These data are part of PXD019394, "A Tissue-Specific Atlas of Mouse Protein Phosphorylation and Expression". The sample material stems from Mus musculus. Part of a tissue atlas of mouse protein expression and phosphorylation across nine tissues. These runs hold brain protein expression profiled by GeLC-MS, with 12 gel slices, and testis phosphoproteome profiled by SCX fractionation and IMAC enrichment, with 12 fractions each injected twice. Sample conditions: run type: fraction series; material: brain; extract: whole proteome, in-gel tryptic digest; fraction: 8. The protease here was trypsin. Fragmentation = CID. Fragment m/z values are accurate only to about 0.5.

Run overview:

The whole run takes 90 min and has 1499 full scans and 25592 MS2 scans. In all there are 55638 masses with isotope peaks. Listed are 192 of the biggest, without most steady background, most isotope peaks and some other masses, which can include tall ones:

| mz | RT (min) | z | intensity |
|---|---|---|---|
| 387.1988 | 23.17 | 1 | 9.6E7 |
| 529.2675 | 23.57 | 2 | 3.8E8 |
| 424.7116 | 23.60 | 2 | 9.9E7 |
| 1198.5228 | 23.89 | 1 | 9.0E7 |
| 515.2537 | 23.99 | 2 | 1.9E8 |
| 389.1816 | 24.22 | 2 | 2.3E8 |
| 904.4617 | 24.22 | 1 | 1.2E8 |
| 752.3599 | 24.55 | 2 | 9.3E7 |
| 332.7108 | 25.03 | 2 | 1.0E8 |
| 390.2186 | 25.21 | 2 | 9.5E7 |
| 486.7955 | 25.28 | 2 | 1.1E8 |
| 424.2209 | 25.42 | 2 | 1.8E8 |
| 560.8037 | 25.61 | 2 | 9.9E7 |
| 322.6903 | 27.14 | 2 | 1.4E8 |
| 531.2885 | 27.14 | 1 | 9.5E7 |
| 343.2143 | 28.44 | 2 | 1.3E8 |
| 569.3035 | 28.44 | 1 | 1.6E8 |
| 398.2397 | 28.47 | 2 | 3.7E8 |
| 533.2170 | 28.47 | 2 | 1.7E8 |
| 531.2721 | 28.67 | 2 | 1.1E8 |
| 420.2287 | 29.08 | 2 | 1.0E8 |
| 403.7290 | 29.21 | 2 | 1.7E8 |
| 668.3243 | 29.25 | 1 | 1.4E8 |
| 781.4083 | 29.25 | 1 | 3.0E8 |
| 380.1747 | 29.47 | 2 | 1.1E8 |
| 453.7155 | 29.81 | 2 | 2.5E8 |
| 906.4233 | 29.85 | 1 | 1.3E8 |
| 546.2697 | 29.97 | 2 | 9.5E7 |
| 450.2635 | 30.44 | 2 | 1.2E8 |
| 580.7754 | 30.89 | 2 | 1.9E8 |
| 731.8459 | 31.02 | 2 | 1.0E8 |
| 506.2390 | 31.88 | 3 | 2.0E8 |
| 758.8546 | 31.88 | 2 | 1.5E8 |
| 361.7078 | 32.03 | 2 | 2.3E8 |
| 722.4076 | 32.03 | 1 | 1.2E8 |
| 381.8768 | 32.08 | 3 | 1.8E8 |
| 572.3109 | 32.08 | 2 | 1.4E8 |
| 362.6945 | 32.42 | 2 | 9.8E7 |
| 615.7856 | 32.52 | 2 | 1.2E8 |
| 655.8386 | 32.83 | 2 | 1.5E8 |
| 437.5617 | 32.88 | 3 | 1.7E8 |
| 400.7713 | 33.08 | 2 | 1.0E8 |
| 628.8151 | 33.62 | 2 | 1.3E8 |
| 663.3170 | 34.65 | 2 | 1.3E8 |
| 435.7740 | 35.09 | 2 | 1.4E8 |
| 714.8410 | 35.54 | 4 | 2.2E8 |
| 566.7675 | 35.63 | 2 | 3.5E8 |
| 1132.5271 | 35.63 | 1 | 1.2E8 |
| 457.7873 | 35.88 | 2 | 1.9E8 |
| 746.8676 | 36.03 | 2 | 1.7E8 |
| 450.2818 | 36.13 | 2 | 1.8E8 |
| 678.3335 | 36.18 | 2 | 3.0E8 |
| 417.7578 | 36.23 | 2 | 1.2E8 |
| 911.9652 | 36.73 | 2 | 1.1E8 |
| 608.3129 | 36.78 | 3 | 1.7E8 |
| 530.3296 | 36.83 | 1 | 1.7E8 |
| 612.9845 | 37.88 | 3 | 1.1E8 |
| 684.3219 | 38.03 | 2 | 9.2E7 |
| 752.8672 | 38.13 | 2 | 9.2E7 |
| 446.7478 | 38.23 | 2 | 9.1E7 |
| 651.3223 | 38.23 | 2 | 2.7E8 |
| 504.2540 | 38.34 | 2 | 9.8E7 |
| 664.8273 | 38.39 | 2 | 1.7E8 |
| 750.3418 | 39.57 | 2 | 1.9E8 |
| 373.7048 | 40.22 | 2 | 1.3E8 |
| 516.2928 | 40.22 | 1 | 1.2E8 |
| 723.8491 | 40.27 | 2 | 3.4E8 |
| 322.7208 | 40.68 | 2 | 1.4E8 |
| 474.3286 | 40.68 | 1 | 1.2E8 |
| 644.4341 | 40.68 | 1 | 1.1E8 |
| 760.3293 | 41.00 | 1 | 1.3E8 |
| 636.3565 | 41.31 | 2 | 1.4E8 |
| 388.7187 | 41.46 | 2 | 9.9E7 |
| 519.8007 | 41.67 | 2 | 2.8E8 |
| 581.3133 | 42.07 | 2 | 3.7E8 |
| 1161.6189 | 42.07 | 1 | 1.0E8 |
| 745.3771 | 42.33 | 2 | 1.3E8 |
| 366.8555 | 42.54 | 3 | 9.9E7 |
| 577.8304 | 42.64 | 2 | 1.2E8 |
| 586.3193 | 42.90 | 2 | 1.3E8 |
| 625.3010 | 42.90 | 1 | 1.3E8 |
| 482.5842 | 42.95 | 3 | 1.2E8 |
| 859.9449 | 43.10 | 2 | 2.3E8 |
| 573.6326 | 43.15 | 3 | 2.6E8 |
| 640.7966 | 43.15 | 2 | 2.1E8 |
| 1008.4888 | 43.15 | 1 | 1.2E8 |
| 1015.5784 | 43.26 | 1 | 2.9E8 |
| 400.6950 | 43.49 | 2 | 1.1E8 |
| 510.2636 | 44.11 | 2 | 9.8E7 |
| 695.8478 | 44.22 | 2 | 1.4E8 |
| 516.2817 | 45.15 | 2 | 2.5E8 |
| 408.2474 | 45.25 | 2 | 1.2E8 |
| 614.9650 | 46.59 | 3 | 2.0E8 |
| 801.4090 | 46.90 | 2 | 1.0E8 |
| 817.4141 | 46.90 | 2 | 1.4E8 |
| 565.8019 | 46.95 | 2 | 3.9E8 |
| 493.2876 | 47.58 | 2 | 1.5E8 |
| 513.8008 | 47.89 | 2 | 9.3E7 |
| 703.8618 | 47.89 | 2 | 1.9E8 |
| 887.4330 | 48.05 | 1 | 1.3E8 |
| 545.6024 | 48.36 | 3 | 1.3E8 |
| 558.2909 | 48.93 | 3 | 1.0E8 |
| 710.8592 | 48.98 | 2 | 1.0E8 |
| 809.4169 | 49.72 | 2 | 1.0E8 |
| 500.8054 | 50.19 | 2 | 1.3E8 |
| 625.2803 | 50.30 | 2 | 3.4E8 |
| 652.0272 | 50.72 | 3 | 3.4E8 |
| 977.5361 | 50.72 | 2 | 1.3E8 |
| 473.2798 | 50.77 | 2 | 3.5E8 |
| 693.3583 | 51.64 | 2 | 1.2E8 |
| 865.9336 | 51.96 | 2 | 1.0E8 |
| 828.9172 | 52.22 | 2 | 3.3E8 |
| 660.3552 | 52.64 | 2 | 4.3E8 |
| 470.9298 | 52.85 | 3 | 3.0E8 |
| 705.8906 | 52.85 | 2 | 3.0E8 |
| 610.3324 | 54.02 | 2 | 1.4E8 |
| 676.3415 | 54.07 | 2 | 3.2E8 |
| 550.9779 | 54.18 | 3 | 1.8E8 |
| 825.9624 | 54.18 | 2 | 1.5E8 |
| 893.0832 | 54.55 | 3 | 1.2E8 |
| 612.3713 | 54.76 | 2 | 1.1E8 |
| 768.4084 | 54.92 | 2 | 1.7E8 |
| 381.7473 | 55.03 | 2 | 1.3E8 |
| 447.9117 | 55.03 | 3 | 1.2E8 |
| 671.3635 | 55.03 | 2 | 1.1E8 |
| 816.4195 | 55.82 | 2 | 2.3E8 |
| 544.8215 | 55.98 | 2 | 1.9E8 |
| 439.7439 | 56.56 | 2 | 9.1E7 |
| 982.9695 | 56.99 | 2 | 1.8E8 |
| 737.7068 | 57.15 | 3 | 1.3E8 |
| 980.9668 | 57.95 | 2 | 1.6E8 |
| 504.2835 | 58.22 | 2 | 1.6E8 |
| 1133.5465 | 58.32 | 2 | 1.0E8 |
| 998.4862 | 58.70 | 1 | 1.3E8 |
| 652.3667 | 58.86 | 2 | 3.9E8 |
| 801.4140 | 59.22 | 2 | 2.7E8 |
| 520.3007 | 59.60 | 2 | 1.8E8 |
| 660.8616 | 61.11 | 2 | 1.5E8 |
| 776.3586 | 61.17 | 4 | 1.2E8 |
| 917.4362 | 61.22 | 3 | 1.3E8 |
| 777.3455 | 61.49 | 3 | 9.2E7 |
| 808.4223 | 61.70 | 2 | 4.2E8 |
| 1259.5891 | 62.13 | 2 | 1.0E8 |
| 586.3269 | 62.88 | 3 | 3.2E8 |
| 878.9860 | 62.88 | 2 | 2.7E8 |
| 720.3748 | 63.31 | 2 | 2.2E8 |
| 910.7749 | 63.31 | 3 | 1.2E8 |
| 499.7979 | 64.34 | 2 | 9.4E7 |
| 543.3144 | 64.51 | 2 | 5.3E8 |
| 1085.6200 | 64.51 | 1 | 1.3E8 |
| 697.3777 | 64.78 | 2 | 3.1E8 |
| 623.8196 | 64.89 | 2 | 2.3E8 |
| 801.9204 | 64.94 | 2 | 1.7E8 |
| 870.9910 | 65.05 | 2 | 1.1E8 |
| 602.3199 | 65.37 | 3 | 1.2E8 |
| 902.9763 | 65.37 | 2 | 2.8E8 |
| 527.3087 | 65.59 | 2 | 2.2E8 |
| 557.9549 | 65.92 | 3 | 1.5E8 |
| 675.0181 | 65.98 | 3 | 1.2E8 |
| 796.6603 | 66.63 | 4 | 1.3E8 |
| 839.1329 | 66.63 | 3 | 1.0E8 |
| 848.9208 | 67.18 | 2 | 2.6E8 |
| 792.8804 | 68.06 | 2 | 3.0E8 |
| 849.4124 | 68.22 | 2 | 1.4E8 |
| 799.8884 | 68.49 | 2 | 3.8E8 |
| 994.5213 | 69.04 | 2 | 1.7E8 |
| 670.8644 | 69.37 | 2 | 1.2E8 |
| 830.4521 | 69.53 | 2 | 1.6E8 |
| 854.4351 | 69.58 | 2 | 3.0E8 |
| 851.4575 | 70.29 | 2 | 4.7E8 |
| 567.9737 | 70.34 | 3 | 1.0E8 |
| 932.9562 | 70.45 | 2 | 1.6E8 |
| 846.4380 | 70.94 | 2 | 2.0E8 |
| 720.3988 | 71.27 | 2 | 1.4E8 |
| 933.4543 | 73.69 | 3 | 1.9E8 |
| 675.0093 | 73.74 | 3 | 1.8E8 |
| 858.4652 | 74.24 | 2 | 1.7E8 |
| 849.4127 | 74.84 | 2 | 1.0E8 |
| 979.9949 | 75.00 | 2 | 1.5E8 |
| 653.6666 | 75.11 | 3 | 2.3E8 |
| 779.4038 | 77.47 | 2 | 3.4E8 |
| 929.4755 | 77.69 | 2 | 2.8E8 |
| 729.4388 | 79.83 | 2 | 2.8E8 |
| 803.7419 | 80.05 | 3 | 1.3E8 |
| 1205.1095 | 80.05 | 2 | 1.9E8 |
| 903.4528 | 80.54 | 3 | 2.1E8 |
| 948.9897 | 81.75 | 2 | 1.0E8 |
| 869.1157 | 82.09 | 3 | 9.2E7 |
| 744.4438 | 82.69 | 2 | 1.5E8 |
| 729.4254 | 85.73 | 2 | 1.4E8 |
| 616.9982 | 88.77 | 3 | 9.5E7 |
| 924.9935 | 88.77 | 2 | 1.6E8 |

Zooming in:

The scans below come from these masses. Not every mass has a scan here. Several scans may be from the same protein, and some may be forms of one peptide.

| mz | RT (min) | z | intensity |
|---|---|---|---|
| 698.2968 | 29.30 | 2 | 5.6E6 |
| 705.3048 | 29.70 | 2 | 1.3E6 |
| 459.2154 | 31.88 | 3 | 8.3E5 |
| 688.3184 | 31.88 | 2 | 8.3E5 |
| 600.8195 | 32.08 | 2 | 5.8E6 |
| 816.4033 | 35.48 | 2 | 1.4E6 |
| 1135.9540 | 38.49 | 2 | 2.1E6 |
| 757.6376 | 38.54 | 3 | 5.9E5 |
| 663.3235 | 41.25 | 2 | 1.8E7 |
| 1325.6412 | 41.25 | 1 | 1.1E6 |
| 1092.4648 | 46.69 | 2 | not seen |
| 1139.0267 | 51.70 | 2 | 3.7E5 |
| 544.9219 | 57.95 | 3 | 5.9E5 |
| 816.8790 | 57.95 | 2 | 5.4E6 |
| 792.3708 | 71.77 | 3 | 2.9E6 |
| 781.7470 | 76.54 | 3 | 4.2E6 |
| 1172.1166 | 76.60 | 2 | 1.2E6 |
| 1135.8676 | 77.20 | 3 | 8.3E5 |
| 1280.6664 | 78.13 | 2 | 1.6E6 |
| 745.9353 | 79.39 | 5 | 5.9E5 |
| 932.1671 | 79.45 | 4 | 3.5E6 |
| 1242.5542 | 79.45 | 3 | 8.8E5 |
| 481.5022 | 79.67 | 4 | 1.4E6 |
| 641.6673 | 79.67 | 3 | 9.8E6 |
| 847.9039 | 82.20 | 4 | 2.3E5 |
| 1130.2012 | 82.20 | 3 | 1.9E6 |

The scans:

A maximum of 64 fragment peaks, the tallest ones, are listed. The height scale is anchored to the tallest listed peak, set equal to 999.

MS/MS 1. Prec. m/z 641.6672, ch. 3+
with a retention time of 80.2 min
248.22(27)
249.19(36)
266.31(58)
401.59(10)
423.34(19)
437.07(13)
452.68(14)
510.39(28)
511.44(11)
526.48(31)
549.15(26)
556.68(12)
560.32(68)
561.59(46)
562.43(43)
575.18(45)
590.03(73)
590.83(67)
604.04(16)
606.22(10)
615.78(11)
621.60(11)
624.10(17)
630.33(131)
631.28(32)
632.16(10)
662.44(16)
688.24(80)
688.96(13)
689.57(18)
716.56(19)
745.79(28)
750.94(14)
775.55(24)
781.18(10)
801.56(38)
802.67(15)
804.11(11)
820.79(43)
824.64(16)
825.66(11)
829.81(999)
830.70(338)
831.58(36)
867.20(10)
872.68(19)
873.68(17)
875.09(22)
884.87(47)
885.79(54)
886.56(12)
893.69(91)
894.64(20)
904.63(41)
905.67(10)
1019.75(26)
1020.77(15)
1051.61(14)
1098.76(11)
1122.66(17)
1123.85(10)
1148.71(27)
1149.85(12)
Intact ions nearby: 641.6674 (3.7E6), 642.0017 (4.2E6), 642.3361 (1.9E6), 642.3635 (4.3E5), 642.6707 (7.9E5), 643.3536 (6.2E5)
Top candidate: HQPADLLEFALQHFTR
Estimated confidence: almost certain
Labelled peaks: y14++ 829.81 | y15++ 893.69 | y4 560.32 | b2 266.31 | y9++ 575.18 | b8 904.63 | y6 801.56 | b2-NH3 249.19 | b9++ 526.48 | y12++ 745.79 | y8++ 510.39 | y9 1148.71 | b2-H2O 248.22 | y8 1019.75 | b5 549.15 | b7 775.55 | b15++ 875.09 | y6 13C 802.67 | y8 13C 1020.77 | y9 13C 1149.85 | b8 13C 905.67

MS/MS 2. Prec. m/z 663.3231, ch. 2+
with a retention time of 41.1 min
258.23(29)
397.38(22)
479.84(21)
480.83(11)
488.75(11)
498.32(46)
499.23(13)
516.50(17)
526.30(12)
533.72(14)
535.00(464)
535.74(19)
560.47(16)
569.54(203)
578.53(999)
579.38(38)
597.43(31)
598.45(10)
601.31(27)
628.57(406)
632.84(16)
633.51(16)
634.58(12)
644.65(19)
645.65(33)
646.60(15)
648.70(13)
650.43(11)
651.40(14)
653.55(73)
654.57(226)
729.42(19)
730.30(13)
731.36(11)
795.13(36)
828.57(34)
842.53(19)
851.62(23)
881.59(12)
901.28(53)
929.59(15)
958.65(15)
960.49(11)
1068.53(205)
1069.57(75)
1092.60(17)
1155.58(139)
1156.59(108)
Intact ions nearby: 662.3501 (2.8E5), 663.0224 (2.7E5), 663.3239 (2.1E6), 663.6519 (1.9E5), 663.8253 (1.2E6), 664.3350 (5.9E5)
Top candidate: AVSPENMVTYSK
Estimated confidence: almost certain
Labelled peaks: y10++ 578.53 | y9++ 535.00 | precursor-H2O++ 654.57 | y9 1068.53 | y10-H2O++ 569.54 | y10 1155.58 | y10 13C 1156.59 | y9 13C 1069.57 | y4 498.32 | b8 828.57 | y5 597.43 | b3 258.23 | y3 397.38 | b7 729.42 | b10 1092.60 | y4 13C 499.23

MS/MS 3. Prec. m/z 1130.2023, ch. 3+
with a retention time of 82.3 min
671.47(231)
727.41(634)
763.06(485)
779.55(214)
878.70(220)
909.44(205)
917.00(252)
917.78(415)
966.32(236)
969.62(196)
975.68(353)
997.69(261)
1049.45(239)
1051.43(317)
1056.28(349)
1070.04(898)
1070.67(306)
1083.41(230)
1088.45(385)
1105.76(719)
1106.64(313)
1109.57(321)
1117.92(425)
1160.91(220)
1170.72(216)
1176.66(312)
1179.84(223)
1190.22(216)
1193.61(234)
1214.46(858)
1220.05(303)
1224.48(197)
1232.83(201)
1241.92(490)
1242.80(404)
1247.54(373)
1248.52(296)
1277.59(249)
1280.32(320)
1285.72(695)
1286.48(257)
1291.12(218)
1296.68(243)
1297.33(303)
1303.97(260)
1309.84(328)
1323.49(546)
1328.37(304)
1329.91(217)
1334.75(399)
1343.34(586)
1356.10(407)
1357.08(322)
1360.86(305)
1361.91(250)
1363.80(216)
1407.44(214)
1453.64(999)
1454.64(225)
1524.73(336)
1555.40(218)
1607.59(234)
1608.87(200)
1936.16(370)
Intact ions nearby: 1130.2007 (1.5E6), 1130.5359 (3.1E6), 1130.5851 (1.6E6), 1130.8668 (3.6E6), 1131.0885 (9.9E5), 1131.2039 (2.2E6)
Top candidate: YTIVVSATASDAAPLQYLAPYSGC[Carbamidomethyl]SMGEYFR
Estimated confidence: highly likely
Labelled peaks: y12 1453.64 | y18++ 1070.04 | y19++ 1105.76 | y12++ 727.41 | y22++ or b24-H2O++ 1241.92 | y13++ 763.06 | b19 1936.16 | y13 1524.73 | y24++ 1328.37 | y23++ 1277.59 | y8 1049.45 | y10 1193.61 | y5 671.47 | y12 13C 1454.64 | b12 1179.84 | b23++ 1170.72 | y25++ 1363.80 | y26++ 1407.44

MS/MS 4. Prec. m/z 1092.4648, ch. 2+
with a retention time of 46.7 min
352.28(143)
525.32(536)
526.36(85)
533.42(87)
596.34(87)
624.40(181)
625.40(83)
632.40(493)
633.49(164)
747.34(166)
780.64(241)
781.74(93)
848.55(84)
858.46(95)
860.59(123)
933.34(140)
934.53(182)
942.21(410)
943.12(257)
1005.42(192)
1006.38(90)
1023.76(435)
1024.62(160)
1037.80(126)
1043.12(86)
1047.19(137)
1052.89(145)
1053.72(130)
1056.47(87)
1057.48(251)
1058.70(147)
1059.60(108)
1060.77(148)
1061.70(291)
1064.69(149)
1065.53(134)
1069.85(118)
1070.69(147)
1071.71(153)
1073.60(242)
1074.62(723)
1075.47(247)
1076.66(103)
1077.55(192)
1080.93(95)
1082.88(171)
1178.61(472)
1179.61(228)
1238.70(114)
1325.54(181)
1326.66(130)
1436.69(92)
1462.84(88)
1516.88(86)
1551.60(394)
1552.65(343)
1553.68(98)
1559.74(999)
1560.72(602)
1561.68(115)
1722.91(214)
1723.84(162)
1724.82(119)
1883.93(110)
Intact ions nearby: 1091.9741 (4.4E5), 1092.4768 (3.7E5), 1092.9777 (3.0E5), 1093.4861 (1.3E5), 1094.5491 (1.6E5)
Top candidate: HYC[Carbamidomethyl]YPHFTC[Carbamidomethyl]AVDTENIR as its M+1 isotope
Estimated confidence: about even
Labelled peaks: y13 1559.74 | y13 13C 1560.72 | y5 632.40 | y10 1178.61 | y16++ 1023.76 | y15++ 942.21 | b12 1551.60 | b12 13C 1552.65 | y13++ 780.64 | y10 13C 1179.61 | y14 1722.91 | b7 1005.42 | y9 1077.55 | y11 1325.54 | b4 624.40 | precursor-H2O++ 1082.88 | y6 747.34 | y5 13C 633.49 | y14 13C 1723.84 | y11 13C 1326.66 | b6 858.46 | b11 1436.69 | b7 13C 1006.38 | y12 1462.84 | a4 596.34 | b4 13C 625.40

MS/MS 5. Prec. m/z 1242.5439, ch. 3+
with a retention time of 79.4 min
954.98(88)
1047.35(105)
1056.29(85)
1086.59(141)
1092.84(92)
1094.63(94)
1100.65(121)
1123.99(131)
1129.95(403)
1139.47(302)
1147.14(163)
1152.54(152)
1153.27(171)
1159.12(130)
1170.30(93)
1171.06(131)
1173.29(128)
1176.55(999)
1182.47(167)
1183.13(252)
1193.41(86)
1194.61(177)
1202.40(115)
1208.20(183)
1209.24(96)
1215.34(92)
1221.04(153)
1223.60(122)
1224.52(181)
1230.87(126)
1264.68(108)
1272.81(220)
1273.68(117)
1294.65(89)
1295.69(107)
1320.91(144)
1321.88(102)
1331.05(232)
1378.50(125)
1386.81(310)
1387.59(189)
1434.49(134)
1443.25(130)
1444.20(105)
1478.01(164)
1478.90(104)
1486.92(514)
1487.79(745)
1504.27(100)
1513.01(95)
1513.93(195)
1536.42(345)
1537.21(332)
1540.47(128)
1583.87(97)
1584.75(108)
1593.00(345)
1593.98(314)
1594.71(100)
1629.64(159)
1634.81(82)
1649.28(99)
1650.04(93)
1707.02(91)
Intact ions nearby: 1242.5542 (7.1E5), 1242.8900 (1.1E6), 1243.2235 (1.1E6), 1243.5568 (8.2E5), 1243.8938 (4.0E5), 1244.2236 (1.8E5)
Top candidate: EALDIIVSLLDEHGQGGNYYEDAHSC[Carbamidomethyl]HSFQSAY
Estimated confidence: almost certain
Labelled peaks: b14-H2O 1487.79 | y26++ 1486.92 | b30+++ 1129.95 | y27++ 1536.42 | y28++ 1593.00 | y24++ 1386.81 | y20++ 1139.47 | y22++ 1272.81 | b11 or b32+++ 1182.47 | b29++ 1629.64 | b24++ 1320.91 | y9 1086.59 | y25++ 1443.25 | b21++ 1159.12 | y10 1223.60 | y29++ 1649.28 | b27++ 1513.01 | b20++ 1094.63 | y30++ 1707.02 | y11 1294.65

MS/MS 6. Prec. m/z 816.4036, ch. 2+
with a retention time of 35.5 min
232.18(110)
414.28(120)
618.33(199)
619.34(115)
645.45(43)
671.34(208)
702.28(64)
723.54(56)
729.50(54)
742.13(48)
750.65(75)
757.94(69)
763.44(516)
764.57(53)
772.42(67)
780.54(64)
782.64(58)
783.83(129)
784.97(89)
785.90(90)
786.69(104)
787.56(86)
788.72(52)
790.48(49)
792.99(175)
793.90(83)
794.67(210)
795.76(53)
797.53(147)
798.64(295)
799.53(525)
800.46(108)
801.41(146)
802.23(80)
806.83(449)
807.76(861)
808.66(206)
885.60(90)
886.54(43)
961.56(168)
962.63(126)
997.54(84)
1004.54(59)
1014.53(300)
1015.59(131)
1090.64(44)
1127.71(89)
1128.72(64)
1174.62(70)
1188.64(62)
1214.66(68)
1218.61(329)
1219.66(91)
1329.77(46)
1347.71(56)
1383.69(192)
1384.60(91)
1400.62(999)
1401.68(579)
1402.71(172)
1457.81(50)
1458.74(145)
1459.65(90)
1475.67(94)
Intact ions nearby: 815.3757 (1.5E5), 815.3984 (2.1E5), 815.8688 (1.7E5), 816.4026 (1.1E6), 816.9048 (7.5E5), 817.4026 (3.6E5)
Top candidate: RQEGAETLELSADGR
Estimated confidence: almost certain
Labelled peaks: b13 1400.62 | precursor-H2O++ 807.76 | b13 13C 1401.68 | y12 1218.61 | b9 1014.53 | b6 671.34 | y6 618.33 | b13-NH3 1383.69 | y9 961.56 | y14-NH3 1458.74 | b9 13C 1015.59 | y9 13C 962.63 | b3 414.28 | y2 232.18 | y14 1475.67 | b13-NH3 13C 1384.60 | y12 13C 1219.66 | b8 885.60 | y14-NH3 13C 1459.65 | b10 1127.71 | b9-NH3 997.54 | b11 1214.66 | b7 772.42 | b10 13C 1128.72 | y13 1347.71 | y13-H2O 1329.77 | y10 1090.64 | b8 13C 886.54

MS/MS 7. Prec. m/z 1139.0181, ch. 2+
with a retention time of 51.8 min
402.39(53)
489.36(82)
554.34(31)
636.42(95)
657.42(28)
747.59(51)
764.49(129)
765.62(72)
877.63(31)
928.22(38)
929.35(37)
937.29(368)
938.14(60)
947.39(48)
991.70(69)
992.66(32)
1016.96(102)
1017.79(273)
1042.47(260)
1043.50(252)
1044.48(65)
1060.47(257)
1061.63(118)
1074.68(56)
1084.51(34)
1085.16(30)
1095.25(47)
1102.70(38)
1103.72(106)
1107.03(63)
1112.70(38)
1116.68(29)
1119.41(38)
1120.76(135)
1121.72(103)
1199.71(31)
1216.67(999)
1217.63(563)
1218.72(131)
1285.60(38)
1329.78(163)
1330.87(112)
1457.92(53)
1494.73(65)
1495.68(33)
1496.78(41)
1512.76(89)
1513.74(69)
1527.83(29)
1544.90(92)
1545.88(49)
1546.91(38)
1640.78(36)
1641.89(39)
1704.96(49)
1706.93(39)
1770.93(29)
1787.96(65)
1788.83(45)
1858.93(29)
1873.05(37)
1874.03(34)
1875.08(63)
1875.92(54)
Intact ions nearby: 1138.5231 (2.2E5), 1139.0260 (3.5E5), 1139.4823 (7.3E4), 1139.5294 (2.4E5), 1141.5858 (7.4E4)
Top candidate: ENC[Carbamidomethyl]PAC[Carbamidomethyl]SQLPQNIQFSPSAK as its M+1 isotope
Estimated confidence: more likely than not
Other contenders: ENC[Carbamidomethyl]PAC[Carbamidomethyl]SQLPQN[Deamidated]IQFSPSAK (less likely); ENC[Carbamidomethyl]PAC[Carbamidomethyl]SQLPQ[Deamidated]NIQFSPSAK (less likely)
Labelled peaks for the first candidate: y11 1216.67 | y11 13C 1217.63 | y17++ 937.29 | b9-H2O 1042.47 | b9 1060.47 | y12 1329.78 | y7 764.49 | b9 13C 1061.63 | y12 13C 1330.87 | y18++ 1016.96 | y6 636.42 | y14 1544.90 | b13 1512.76 | y5 489.36 | y7 13C 765.62 | y9 991.70 | b13 13C 1513.74 | b15 1787.96 | b13-H2O 1494.73 | y4 402.39 | y13 1457.92 | y15 1704.96 | y14 13C 1545.88 | b8 947.39 | b15 13C 1788.83 | b14 13C 1641.89 | b11 1285.60 | y10-NH3 1102.70 | y17 1873.05 | b14 1640.78 | y17 13C 1874.03 | y9 13C 992.66 | y11-NH3 1199.71 | b5-H2O 554.34 | y8 877.63 | y14-NH3 1527.83 | b15-NH3 1770.93

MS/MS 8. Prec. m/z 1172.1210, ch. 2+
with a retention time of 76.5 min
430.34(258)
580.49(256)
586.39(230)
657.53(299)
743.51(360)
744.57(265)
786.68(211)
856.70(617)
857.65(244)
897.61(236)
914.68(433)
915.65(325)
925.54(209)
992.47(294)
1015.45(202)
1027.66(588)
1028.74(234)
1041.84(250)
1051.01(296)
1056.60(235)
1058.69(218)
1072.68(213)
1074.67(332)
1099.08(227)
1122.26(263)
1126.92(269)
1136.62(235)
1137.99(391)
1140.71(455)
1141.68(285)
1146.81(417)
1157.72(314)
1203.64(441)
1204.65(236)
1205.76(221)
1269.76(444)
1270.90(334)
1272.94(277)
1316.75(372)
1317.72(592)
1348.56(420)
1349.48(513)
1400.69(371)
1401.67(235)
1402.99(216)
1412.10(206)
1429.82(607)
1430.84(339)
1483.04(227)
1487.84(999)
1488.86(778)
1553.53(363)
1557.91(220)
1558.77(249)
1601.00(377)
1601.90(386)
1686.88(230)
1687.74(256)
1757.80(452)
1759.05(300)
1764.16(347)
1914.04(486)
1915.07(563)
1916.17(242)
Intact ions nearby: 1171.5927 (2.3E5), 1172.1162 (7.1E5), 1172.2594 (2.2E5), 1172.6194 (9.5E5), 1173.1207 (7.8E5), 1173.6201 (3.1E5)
Top candidate: LSLHEYLSMELLQEAGVSVPK
Estimated confidence: almost certain
Labelled peaks: y14 1487.84 | y14 13C 1488.86 | b7 856.70 | b12 1429.82 | y10 1027.66 | b17 13C 1915.07 | b17 1914.04 | y11 1140.71 | b15 1757.80 | y12 1269.76 | b10 1203.64 | y9 914.68 | y15 13C 1601.90 | y15 1601.00 | b11 1316.75 | y13 1400.69 | b6 743.51 | y16 1764.16 | b12 13C 1430.84 | y12 13C 1270.90 | b9 1074.67 | y9 13C 915.65 | y7 657.53 | y11 13C 1141.68 | y4 430.34 | b5 580.49 | b14 13C 1687.74 | b13 13C 1558.77 | b7 13C 857.65 | b10 13C 1204.65 | y9-NH3 897.61 | y13 13C 1401.67 | b9-H2O 1056.60 | y10 13C 1028.74 | y6 586.39 | b14 1686.88 | b20++ 1099.08 | b13 1557.91 | y8 786.68 | b8-H2O 925.54 | y18++ 1015.45

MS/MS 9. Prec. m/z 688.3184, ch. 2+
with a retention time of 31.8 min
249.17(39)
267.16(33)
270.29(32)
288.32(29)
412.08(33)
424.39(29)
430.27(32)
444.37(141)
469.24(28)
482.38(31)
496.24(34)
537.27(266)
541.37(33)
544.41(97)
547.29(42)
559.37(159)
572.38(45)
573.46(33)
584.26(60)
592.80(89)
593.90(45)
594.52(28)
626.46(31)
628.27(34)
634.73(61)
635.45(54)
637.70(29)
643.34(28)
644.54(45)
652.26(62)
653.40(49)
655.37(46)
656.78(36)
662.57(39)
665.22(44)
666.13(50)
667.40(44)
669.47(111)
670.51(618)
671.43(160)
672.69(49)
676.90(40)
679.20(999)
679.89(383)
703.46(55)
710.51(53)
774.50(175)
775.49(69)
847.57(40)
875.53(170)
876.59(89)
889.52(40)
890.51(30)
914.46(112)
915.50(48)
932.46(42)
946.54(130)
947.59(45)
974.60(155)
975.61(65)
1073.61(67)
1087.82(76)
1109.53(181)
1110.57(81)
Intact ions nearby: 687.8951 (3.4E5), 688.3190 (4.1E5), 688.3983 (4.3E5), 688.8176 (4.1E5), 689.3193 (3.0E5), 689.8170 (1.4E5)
Top candidate: EHYGN[Deamidated]AMQPSIK
Estimated confidence: highly likely
Labelled peaks: precursor-H2O++ 679.20 | y10 1109.53 | y7 774.50 | y4 444.37 | y9 946.54 | b8-H2O 914.46 | y10 13C 1110.57 | y7 13C 775.49 | b5-H2O 584.26 | y6 703.46 | b6-H2O 655.37 | y5 572.38 | y9 13C 947.59 | b8 932.46 | y8 889.52 | b2-H2O 249.17 | b2 267.16 | b3-H2O 412.08 | b3 430.27 | b4-H2O 469.24

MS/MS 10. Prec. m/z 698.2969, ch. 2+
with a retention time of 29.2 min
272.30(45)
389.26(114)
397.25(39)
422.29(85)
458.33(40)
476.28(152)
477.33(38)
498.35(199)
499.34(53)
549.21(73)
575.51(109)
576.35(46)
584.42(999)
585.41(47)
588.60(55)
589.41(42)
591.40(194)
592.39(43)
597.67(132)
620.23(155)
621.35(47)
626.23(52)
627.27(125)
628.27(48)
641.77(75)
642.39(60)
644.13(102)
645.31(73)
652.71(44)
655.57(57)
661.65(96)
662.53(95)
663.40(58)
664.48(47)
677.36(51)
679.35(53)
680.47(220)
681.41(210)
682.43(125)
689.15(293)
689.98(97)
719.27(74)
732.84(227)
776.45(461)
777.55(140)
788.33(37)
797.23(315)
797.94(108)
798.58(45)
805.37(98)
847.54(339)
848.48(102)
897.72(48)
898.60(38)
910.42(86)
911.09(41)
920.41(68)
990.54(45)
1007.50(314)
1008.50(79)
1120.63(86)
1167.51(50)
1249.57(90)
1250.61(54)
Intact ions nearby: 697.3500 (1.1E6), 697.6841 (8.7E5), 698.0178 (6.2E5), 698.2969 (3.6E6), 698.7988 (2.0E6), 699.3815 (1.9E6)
Top candidate: LDC[Carbamidomethyl]C[Carbamidomethyl]AGQDSLEK
Estimated confidence: almost certain
Labelled peaks: y10++ 584.42 | y7 776.45 | y8 847.54 | y9 1007.50 | y5 591.40 | b5 620.23 | y4 476.28 | y7 13C 777.55 | b3 or y3 389.26 | y10-H2O++ 575.51 | y8 13C 848.48 | b7 805.37 | b11 1249.57 | b10 1120.63 | y9 13C 1008.50 | y11++ 641.77 | b4 549.21 | b8 920.41 | b11 13C 1250.61 | b6 677.36 | y10 1167.51 | b5 13C 621.35 | y4-H2O 458.33 | y4 13C 477.33 | b7-NH3 788.33

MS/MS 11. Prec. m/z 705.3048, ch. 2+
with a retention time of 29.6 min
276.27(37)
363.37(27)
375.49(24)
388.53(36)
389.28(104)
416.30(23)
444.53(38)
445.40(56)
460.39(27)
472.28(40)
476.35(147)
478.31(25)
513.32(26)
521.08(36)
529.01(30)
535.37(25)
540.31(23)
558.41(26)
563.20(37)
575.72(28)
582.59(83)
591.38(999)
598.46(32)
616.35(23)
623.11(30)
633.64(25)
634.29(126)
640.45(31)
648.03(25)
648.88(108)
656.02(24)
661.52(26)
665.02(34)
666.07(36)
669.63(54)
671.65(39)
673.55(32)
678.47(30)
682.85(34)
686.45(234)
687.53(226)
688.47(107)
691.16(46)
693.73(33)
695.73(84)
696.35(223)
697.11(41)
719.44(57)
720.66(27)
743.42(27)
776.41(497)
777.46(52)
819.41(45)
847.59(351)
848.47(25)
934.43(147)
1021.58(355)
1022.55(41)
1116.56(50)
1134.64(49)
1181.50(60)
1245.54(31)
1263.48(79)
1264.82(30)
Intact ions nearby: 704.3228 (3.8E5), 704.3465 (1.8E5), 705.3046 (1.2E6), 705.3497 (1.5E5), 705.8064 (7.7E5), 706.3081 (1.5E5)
Against scan 10, this peptide measures about 14.02 Da heavier. Shared peaks include scan 10's y4, y5, y7 and y8. Moved by the same mass: that scan's b4 to 563.20, b5 to 634.29, b7 to 819.41, b8 to 934.43, b10 to 1134.64.
Top candidate: LDC[Carbamidomethyl]C[Propionamide]AGQDSLEK
Estimated confidence: more likely than not
Labelled peaks: y5 591.38 | y7 776.41 | y9 1021.58 | y8 847.59 | precursor-H2O++ 696.35 | y4 476.35 | b8 934.43 | b5 634.29 | y11++ 648.88 | y3 or b3 389.28 | y10-H2O++ 582.59 | b11 1263.48 | y10 1181.50 | y6 719.44 | y7 13C 777.46 | b10-H2O 1116.56 | b10 1134.64 | b7 819.41 | y9 13C 1022.55 | y2 276.27 | b4 563.20 | b11-H2O 1245.54 | a4 535.37 | y8 13C 848.47 | b5-H2O 616.35

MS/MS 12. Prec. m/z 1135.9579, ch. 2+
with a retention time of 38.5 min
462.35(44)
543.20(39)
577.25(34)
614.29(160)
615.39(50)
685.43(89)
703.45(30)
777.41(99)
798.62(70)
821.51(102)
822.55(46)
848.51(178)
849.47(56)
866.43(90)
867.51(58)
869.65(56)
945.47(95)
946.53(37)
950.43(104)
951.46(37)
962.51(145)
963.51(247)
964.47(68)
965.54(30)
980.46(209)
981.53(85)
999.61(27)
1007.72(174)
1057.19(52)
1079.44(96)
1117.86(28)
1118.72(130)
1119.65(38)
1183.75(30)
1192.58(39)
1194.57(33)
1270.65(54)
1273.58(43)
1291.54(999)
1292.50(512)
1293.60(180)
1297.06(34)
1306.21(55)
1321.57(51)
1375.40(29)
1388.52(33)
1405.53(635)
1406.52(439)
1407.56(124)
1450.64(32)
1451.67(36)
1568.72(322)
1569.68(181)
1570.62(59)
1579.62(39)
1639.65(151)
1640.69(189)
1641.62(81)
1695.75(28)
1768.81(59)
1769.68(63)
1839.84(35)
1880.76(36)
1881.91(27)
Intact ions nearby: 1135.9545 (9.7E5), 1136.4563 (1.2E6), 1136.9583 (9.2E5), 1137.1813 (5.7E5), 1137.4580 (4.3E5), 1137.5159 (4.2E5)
Top candidate: ASVC[Propionamide]AEAYNPDEEEDDAESR
Estimated confidence: highly likely
Labelled peaks: y11 1291.54 | y12 1405.53 | y11 13C 1292.50 | y12 13C 1406.52 | y13 1568.72 | b9-NH3 963.51 | b9 980.46 | y14 13C 1640.69 | y13 13C 1569.68 | b8-H2O 848.51 | y17++ 1007.72 | b6-H2O 614.29 | y14 1639.65 | b9-H2O 962.51 | y8 950.43 | y7 821.51 | y9 1079.44 | b8 866.43 | b7-H2O 685.43 | b9 13C 981.53 | b9-NH3 13C 964.47 | y15 13C 1769.68 | y15 1768.81 | b8 13C 867.51 | b8-H2O 13C 849.47 | y18++ 1057.19 | b12 1321.57 | b6-H2O 13C 615.39 | y7 13C 822.55 | y4 462.35 | y11-H2O 1273.58 | b14 1579.62 | b11 1192.58 | y8 13C 951.46 | b17 1880.76 | b13 13C 1451.67 | y16 1839.84 | y5 577.25 | y12-NH3 1388.52 | y10 1194.57 | b13 1450.64 | b17 13C 1881.91

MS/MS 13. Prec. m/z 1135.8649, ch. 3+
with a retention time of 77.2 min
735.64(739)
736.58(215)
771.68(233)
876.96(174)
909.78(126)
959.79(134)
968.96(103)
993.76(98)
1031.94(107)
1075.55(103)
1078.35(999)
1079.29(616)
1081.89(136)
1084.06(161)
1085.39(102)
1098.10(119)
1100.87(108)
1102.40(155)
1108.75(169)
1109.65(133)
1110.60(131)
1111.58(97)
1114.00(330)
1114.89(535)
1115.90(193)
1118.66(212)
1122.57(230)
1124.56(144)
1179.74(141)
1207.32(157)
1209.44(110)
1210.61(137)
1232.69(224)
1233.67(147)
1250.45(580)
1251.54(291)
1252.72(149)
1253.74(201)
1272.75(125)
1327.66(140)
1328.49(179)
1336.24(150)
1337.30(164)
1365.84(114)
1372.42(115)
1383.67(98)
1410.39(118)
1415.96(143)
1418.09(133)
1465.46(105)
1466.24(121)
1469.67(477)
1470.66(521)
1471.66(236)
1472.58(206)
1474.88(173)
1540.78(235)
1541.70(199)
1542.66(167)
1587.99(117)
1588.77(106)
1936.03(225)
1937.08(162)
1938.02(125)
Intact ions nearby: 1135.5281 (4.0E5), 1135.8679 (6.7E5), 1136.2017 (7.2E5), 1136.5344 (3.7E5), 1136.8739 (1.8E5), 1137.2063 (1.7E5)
Relative to scan 3, the neutral mass is about 16.99 Da heavier. Recurring here: that scan's b12. Shifted by that mass, divided by the ion's charge: scan 3's y12++ to 735.64, y18++ to 1078.35, y19++ to 1114.00, y25++ to 1372.42, y26++ to 1415.96.
Top candidate: YTIVVSATASDAAPLQ[Deamidated]YLAPYSGC[Carbamidomethyl]SM[Oxidation]GEYFR
Estimated confidence: about even
Other contenders: YTIVVSATASDAAPLQYLAPYSGC[Carbamidomethyl]SM[Oxidation]GEYFR as its M+1 isotope (less likely)
Labelled peaks for the first candidate: y18++ 1078.35 | y12++ 735.64 | y22++ 1250.45 | y12 13C 1470.66 | y12 1469.67 | y19++ 1114.00 | y13 1540.78 | y9 1122.57 | b13-H2O 1232.69 | y13 13C 1541.70 | b17++ 876.96 | b11 1108.75 | y21++ 1207.32 | b13-H2O 13C 1233.67 | y26++ 1415.96 | b12 1179.74 | b11 13C 1109.65 | y25++ 1372.42 | y10 1209.44 | y27++ 1465.46 | b10 993.76

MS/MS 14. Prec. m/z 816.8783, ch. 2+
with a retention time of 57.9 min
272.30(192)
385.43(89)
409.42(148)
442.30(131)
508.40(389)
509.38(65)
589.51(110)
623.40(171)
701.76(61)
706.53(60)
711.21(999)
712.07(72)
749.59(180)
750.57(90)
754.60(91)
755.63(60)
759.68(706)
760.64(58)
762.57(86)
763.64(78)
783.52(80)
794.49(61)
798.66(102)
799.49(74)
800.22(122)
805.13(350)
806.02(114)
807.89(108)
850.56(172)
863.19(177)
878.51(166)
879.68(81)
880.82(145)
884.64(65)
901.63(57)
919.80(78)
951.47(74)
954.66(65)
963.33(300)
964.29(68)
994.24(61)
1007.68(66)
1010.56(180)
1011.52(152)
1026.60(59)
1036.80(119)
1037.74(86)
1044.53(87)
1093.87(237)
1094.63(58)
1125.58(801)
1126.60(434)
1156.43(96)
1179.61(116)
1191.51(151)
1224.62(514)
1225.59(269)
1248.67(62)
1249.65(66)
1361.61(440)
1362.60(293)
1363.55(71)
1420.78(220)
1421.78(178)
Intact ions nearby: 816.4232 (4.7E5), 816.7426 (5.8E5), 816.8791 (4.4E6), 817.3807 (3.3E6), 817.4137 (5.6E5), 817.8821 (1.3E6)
Top candidate: DPPVVDC[Carbamidomethyl]TC[Carbamidomethyl]FGLPR
Estimated confidence: almost certain
Labelled peaks: y12++ 711.21 | y9 1125.58 | y13++ 759.68 | y10 1224.62 | b12 1361.61 | y9 13C 1126.60 | b5 508.40 | b12 13C 1362.60 | y10 13C 1225.59 | y12 1420.78 | y2 272.30 | y8 1010.56 | y6 749.59 | y12 13C 1421.78 | y7 850.56 | b6 623.40 | b10 1191.51 | b4 409.42 | y4 442.30 | y5 589.51 | precursor-H2O++ 807.89 | y6 13C 750.57 | y3 385.43 | b9 1044.53 | b7 783.52 | b8 884.64 | b5 13C 509.38 | b11 1248.67 | b9-H2O 1026.60

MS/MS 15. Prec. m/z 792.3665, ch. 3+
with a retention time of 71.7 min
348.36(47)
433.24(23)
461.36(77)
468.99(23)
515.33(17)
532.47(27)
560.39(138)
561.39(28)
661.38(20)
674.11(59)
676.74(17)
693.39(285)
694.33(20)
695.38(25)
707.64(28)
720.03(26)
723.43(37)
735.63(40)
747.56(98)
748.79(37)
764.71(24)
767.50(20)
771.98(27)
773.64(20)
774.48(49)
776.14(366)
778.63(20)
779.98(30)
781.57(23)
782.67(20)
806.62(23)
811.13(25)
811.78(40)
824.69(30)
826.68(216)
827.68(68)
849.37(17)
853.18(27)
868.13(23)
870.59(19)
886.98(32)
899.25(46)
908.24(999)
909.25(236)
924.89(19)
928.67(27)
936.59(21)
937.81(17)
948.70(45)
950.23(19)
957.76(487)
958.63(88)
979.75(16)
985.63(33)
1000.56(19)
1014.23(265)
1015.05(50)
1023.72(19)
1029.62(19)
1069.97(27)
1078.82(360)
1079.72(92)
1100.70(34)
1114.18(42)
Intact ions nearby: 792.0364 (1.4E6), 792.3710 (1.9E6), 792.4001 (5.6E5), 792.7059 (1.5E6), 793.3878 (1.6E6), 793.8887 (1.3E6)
Top candidate: FAELVYTGFWHSPEC[Carbamidomethyl]EFVR as its M+1 isotope
Estimated confidence: less likely
Labelled peaks: y14++ 908.24 | y15++ 957.76 | y12++ 776.14 | y17++ 1078.82 | y5-NH3 693.39 | y16++ 1014.23 | y13++ 826.68 | b5 560.39 | y11++ 747.56 | b4 461.36 | y10++ 674.11 | b3 348.36 | y18++ 1114.18 | b6 723.43 | b18++ 1100.70 | b5 13C 561.39 | b12++ 720.03 | y7 936.59 | y5-NH3 13C 694.33

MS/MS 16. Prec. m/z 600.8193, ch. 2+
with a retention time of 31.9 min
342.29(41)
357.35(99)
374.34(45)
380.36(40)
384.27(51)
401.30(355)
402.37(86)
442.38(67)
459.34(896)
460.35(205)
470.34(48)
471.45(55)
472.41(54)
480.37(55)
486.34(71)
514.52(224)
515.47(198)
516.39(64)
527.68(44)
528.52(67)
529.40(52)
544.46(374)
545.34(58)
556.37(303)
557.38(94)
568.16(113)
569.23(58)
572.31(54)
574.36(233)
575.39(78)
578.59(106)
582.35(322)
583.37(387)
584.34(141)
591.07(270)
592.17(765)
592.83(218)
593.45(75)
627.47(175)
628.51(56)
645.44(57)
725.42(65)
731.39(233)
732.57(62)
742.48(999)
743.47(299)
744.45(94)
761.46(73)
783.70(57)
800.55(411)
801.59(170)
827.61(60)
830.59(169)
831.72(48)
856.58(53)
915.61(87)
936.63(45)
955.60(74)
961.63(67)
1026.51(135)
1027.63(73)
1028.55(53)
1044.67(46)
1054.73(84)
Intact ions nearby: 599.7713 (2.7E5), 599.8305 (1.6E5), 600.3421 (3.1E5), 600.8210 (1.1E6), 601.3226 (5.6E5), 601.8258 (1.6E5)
Top candidate: STPDLLDRQR
Estimated confidence: about even
Other contenders: STPDLLRDQR (less likely)
Labelled peaks for the first candidate: b7 742.48 | y3 459.34 | precursor-H2O++ 592.17 | y6 800.55 | b4 401.30 | y4-H2O 556.37 | b7 13C 743.47 | y4 574.36 | y3 13C 460.35 | b6 627.47 | y6 13C 801.59 | b9 1026.51 | y7 915.61 | b4 13C 402.37 | y4 13C 575.39 | b9 13C 1027.63 | a5 486.34 | y3-NH3 442.38 | b6 13C 628.51

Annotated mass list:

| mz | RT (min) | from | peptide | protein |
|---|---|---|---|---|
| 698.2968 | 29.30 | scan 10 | LDC[Carbamidomethyl]C[Carbamidomethyl]AGQDSLEK | Scrn1 |
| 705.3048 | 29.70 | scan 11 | LDC[Carbamidomethyl]C[Propionamide]AGQDSLEK (uncertain) | Scrn1, if the peptide is right |
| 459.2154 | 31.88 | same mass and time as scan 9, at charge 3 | EHYGN[Deamidated]AMQPSIK | Phyhipl |
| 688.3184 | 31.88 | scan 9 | EHYGN[Deamidated]AMQPSIK | Phyhipl |
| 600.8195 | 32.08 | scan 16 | STPDLLDRQR (only a guess) | - |
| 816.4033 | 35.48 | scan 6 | RQEGAETLELSADGR | Slc17a7 |
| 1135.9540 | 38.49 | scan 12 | ASVC[Propionamide]AEAYNPDEEEDDAESR | Prkar2b |
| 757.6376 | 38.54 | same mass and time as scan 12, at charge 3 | ASVC[Propionamide]AEAYNPDEEEDDAESR | Prkar2b |
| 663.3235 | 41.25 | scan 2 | AVSPENMVTYSK | Cd200 |
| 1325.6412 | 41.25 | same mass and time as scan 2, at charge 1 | AVSPENMVTYSK | Cd200 |
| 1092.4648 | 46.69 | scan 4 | HYC[Carbamidomethyl]YPHFTC[Carbamidomethyl]AVDTENIR as its M+1 isotope (only a guess) | Gnas (or a close relative), if the peptide is right |
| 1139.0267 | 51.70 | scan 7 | ENC[Carbamidomethyl]PAC[Carbamidomethyl]SQLPQNIQFSPSAK as its M+1 isotope (modification uncertain) | Uba3 |
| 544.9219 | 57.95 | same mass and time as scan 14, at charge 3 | DPPVVDC[Carbamidomethyl]TC[Carbamidomethyl]FGLPR | Slc17a7 |
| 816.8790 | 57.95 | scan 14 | DPPVVDC[Carbamidomethyl]TC[Carbamidomethyl]FGLPR | Slc17a7 |
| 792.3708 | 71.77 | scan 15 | FAELVYTGFWHSPEC[Carbamidomethyl]EFVR as its M+1 isotope (only a guess) | Ass1, if the peptide is right |
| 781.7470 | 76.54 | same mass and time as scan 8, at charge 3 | LSLHEYLSMELLQEAGVSVPK | Sucla2 |
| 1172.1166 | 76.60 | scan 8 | LSLHEYLSMELLQEAGVSVPK | Sucla2 |
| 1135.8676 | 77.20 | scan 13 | YTIVVSATASDAAPLQ[Deamidated]YLAPYSGC[Carbamidomethyl]SM[Oxidation]GEYFR (uncertain) | Atp5f1a, if the peptide is right |
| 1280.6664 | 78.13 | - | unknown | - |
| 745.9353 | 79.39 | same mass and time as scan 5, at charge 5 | EALDIIVSLLDEHGQGGNYYEDAHSC[Carbamidomethyl]HSFQSAY | Scrn1 |
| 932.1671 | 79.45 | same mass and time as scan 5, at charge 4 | EALDIIVSLLDEHGQGGNYYEDAHSC[Carbamidomethyl]HSFQSAY | Scrn1 |
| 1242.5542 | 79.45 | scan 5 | EALDIIVSLLDEHGQGGNYYEDAHSC[Carbamidomethyl]HSFQSAY | Scrn1 |
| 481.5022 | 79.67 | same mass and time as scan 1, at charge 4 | HQPADLLEFALQHFTR | Prkar2b |
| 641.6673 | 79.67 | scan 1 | HQPADLLEFALQHFTR | Prkar2b |
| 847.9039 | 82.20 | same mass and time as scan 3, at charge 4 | YTIVVSATASDAAPLQYLAPYSGC[Carbamidomethyl]SMGEYFR | Atp5f1a |
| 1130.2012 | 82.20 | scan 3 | YTIVVSATASDAAPLQYLAPYSGC[Carbamidomethyl]SMGEYFR | Atp5f1a |

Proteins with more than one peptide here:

- Scans 1 and 12: 2 peptides of cAMP-dependent protein kinase type II-beta regulatory subunit (Prkar2b, P31324). These scans cover residues 23-38 and 111-130 of its 416 residues.
- Scans 5 and 10: 2 peptides of Secernin-1 (Scrn1, Q9CZC8). These scans cover residues 125-157 and 233-244 of its 414 residues. Scan 11 may belong here too.
- Scans 6 and 14: 2 peptides of Vesicular glutamate transporter 1 (Slc17a7, Q3TXX4). These scans cover residues 26-40 and 48-61 of its 560 residues.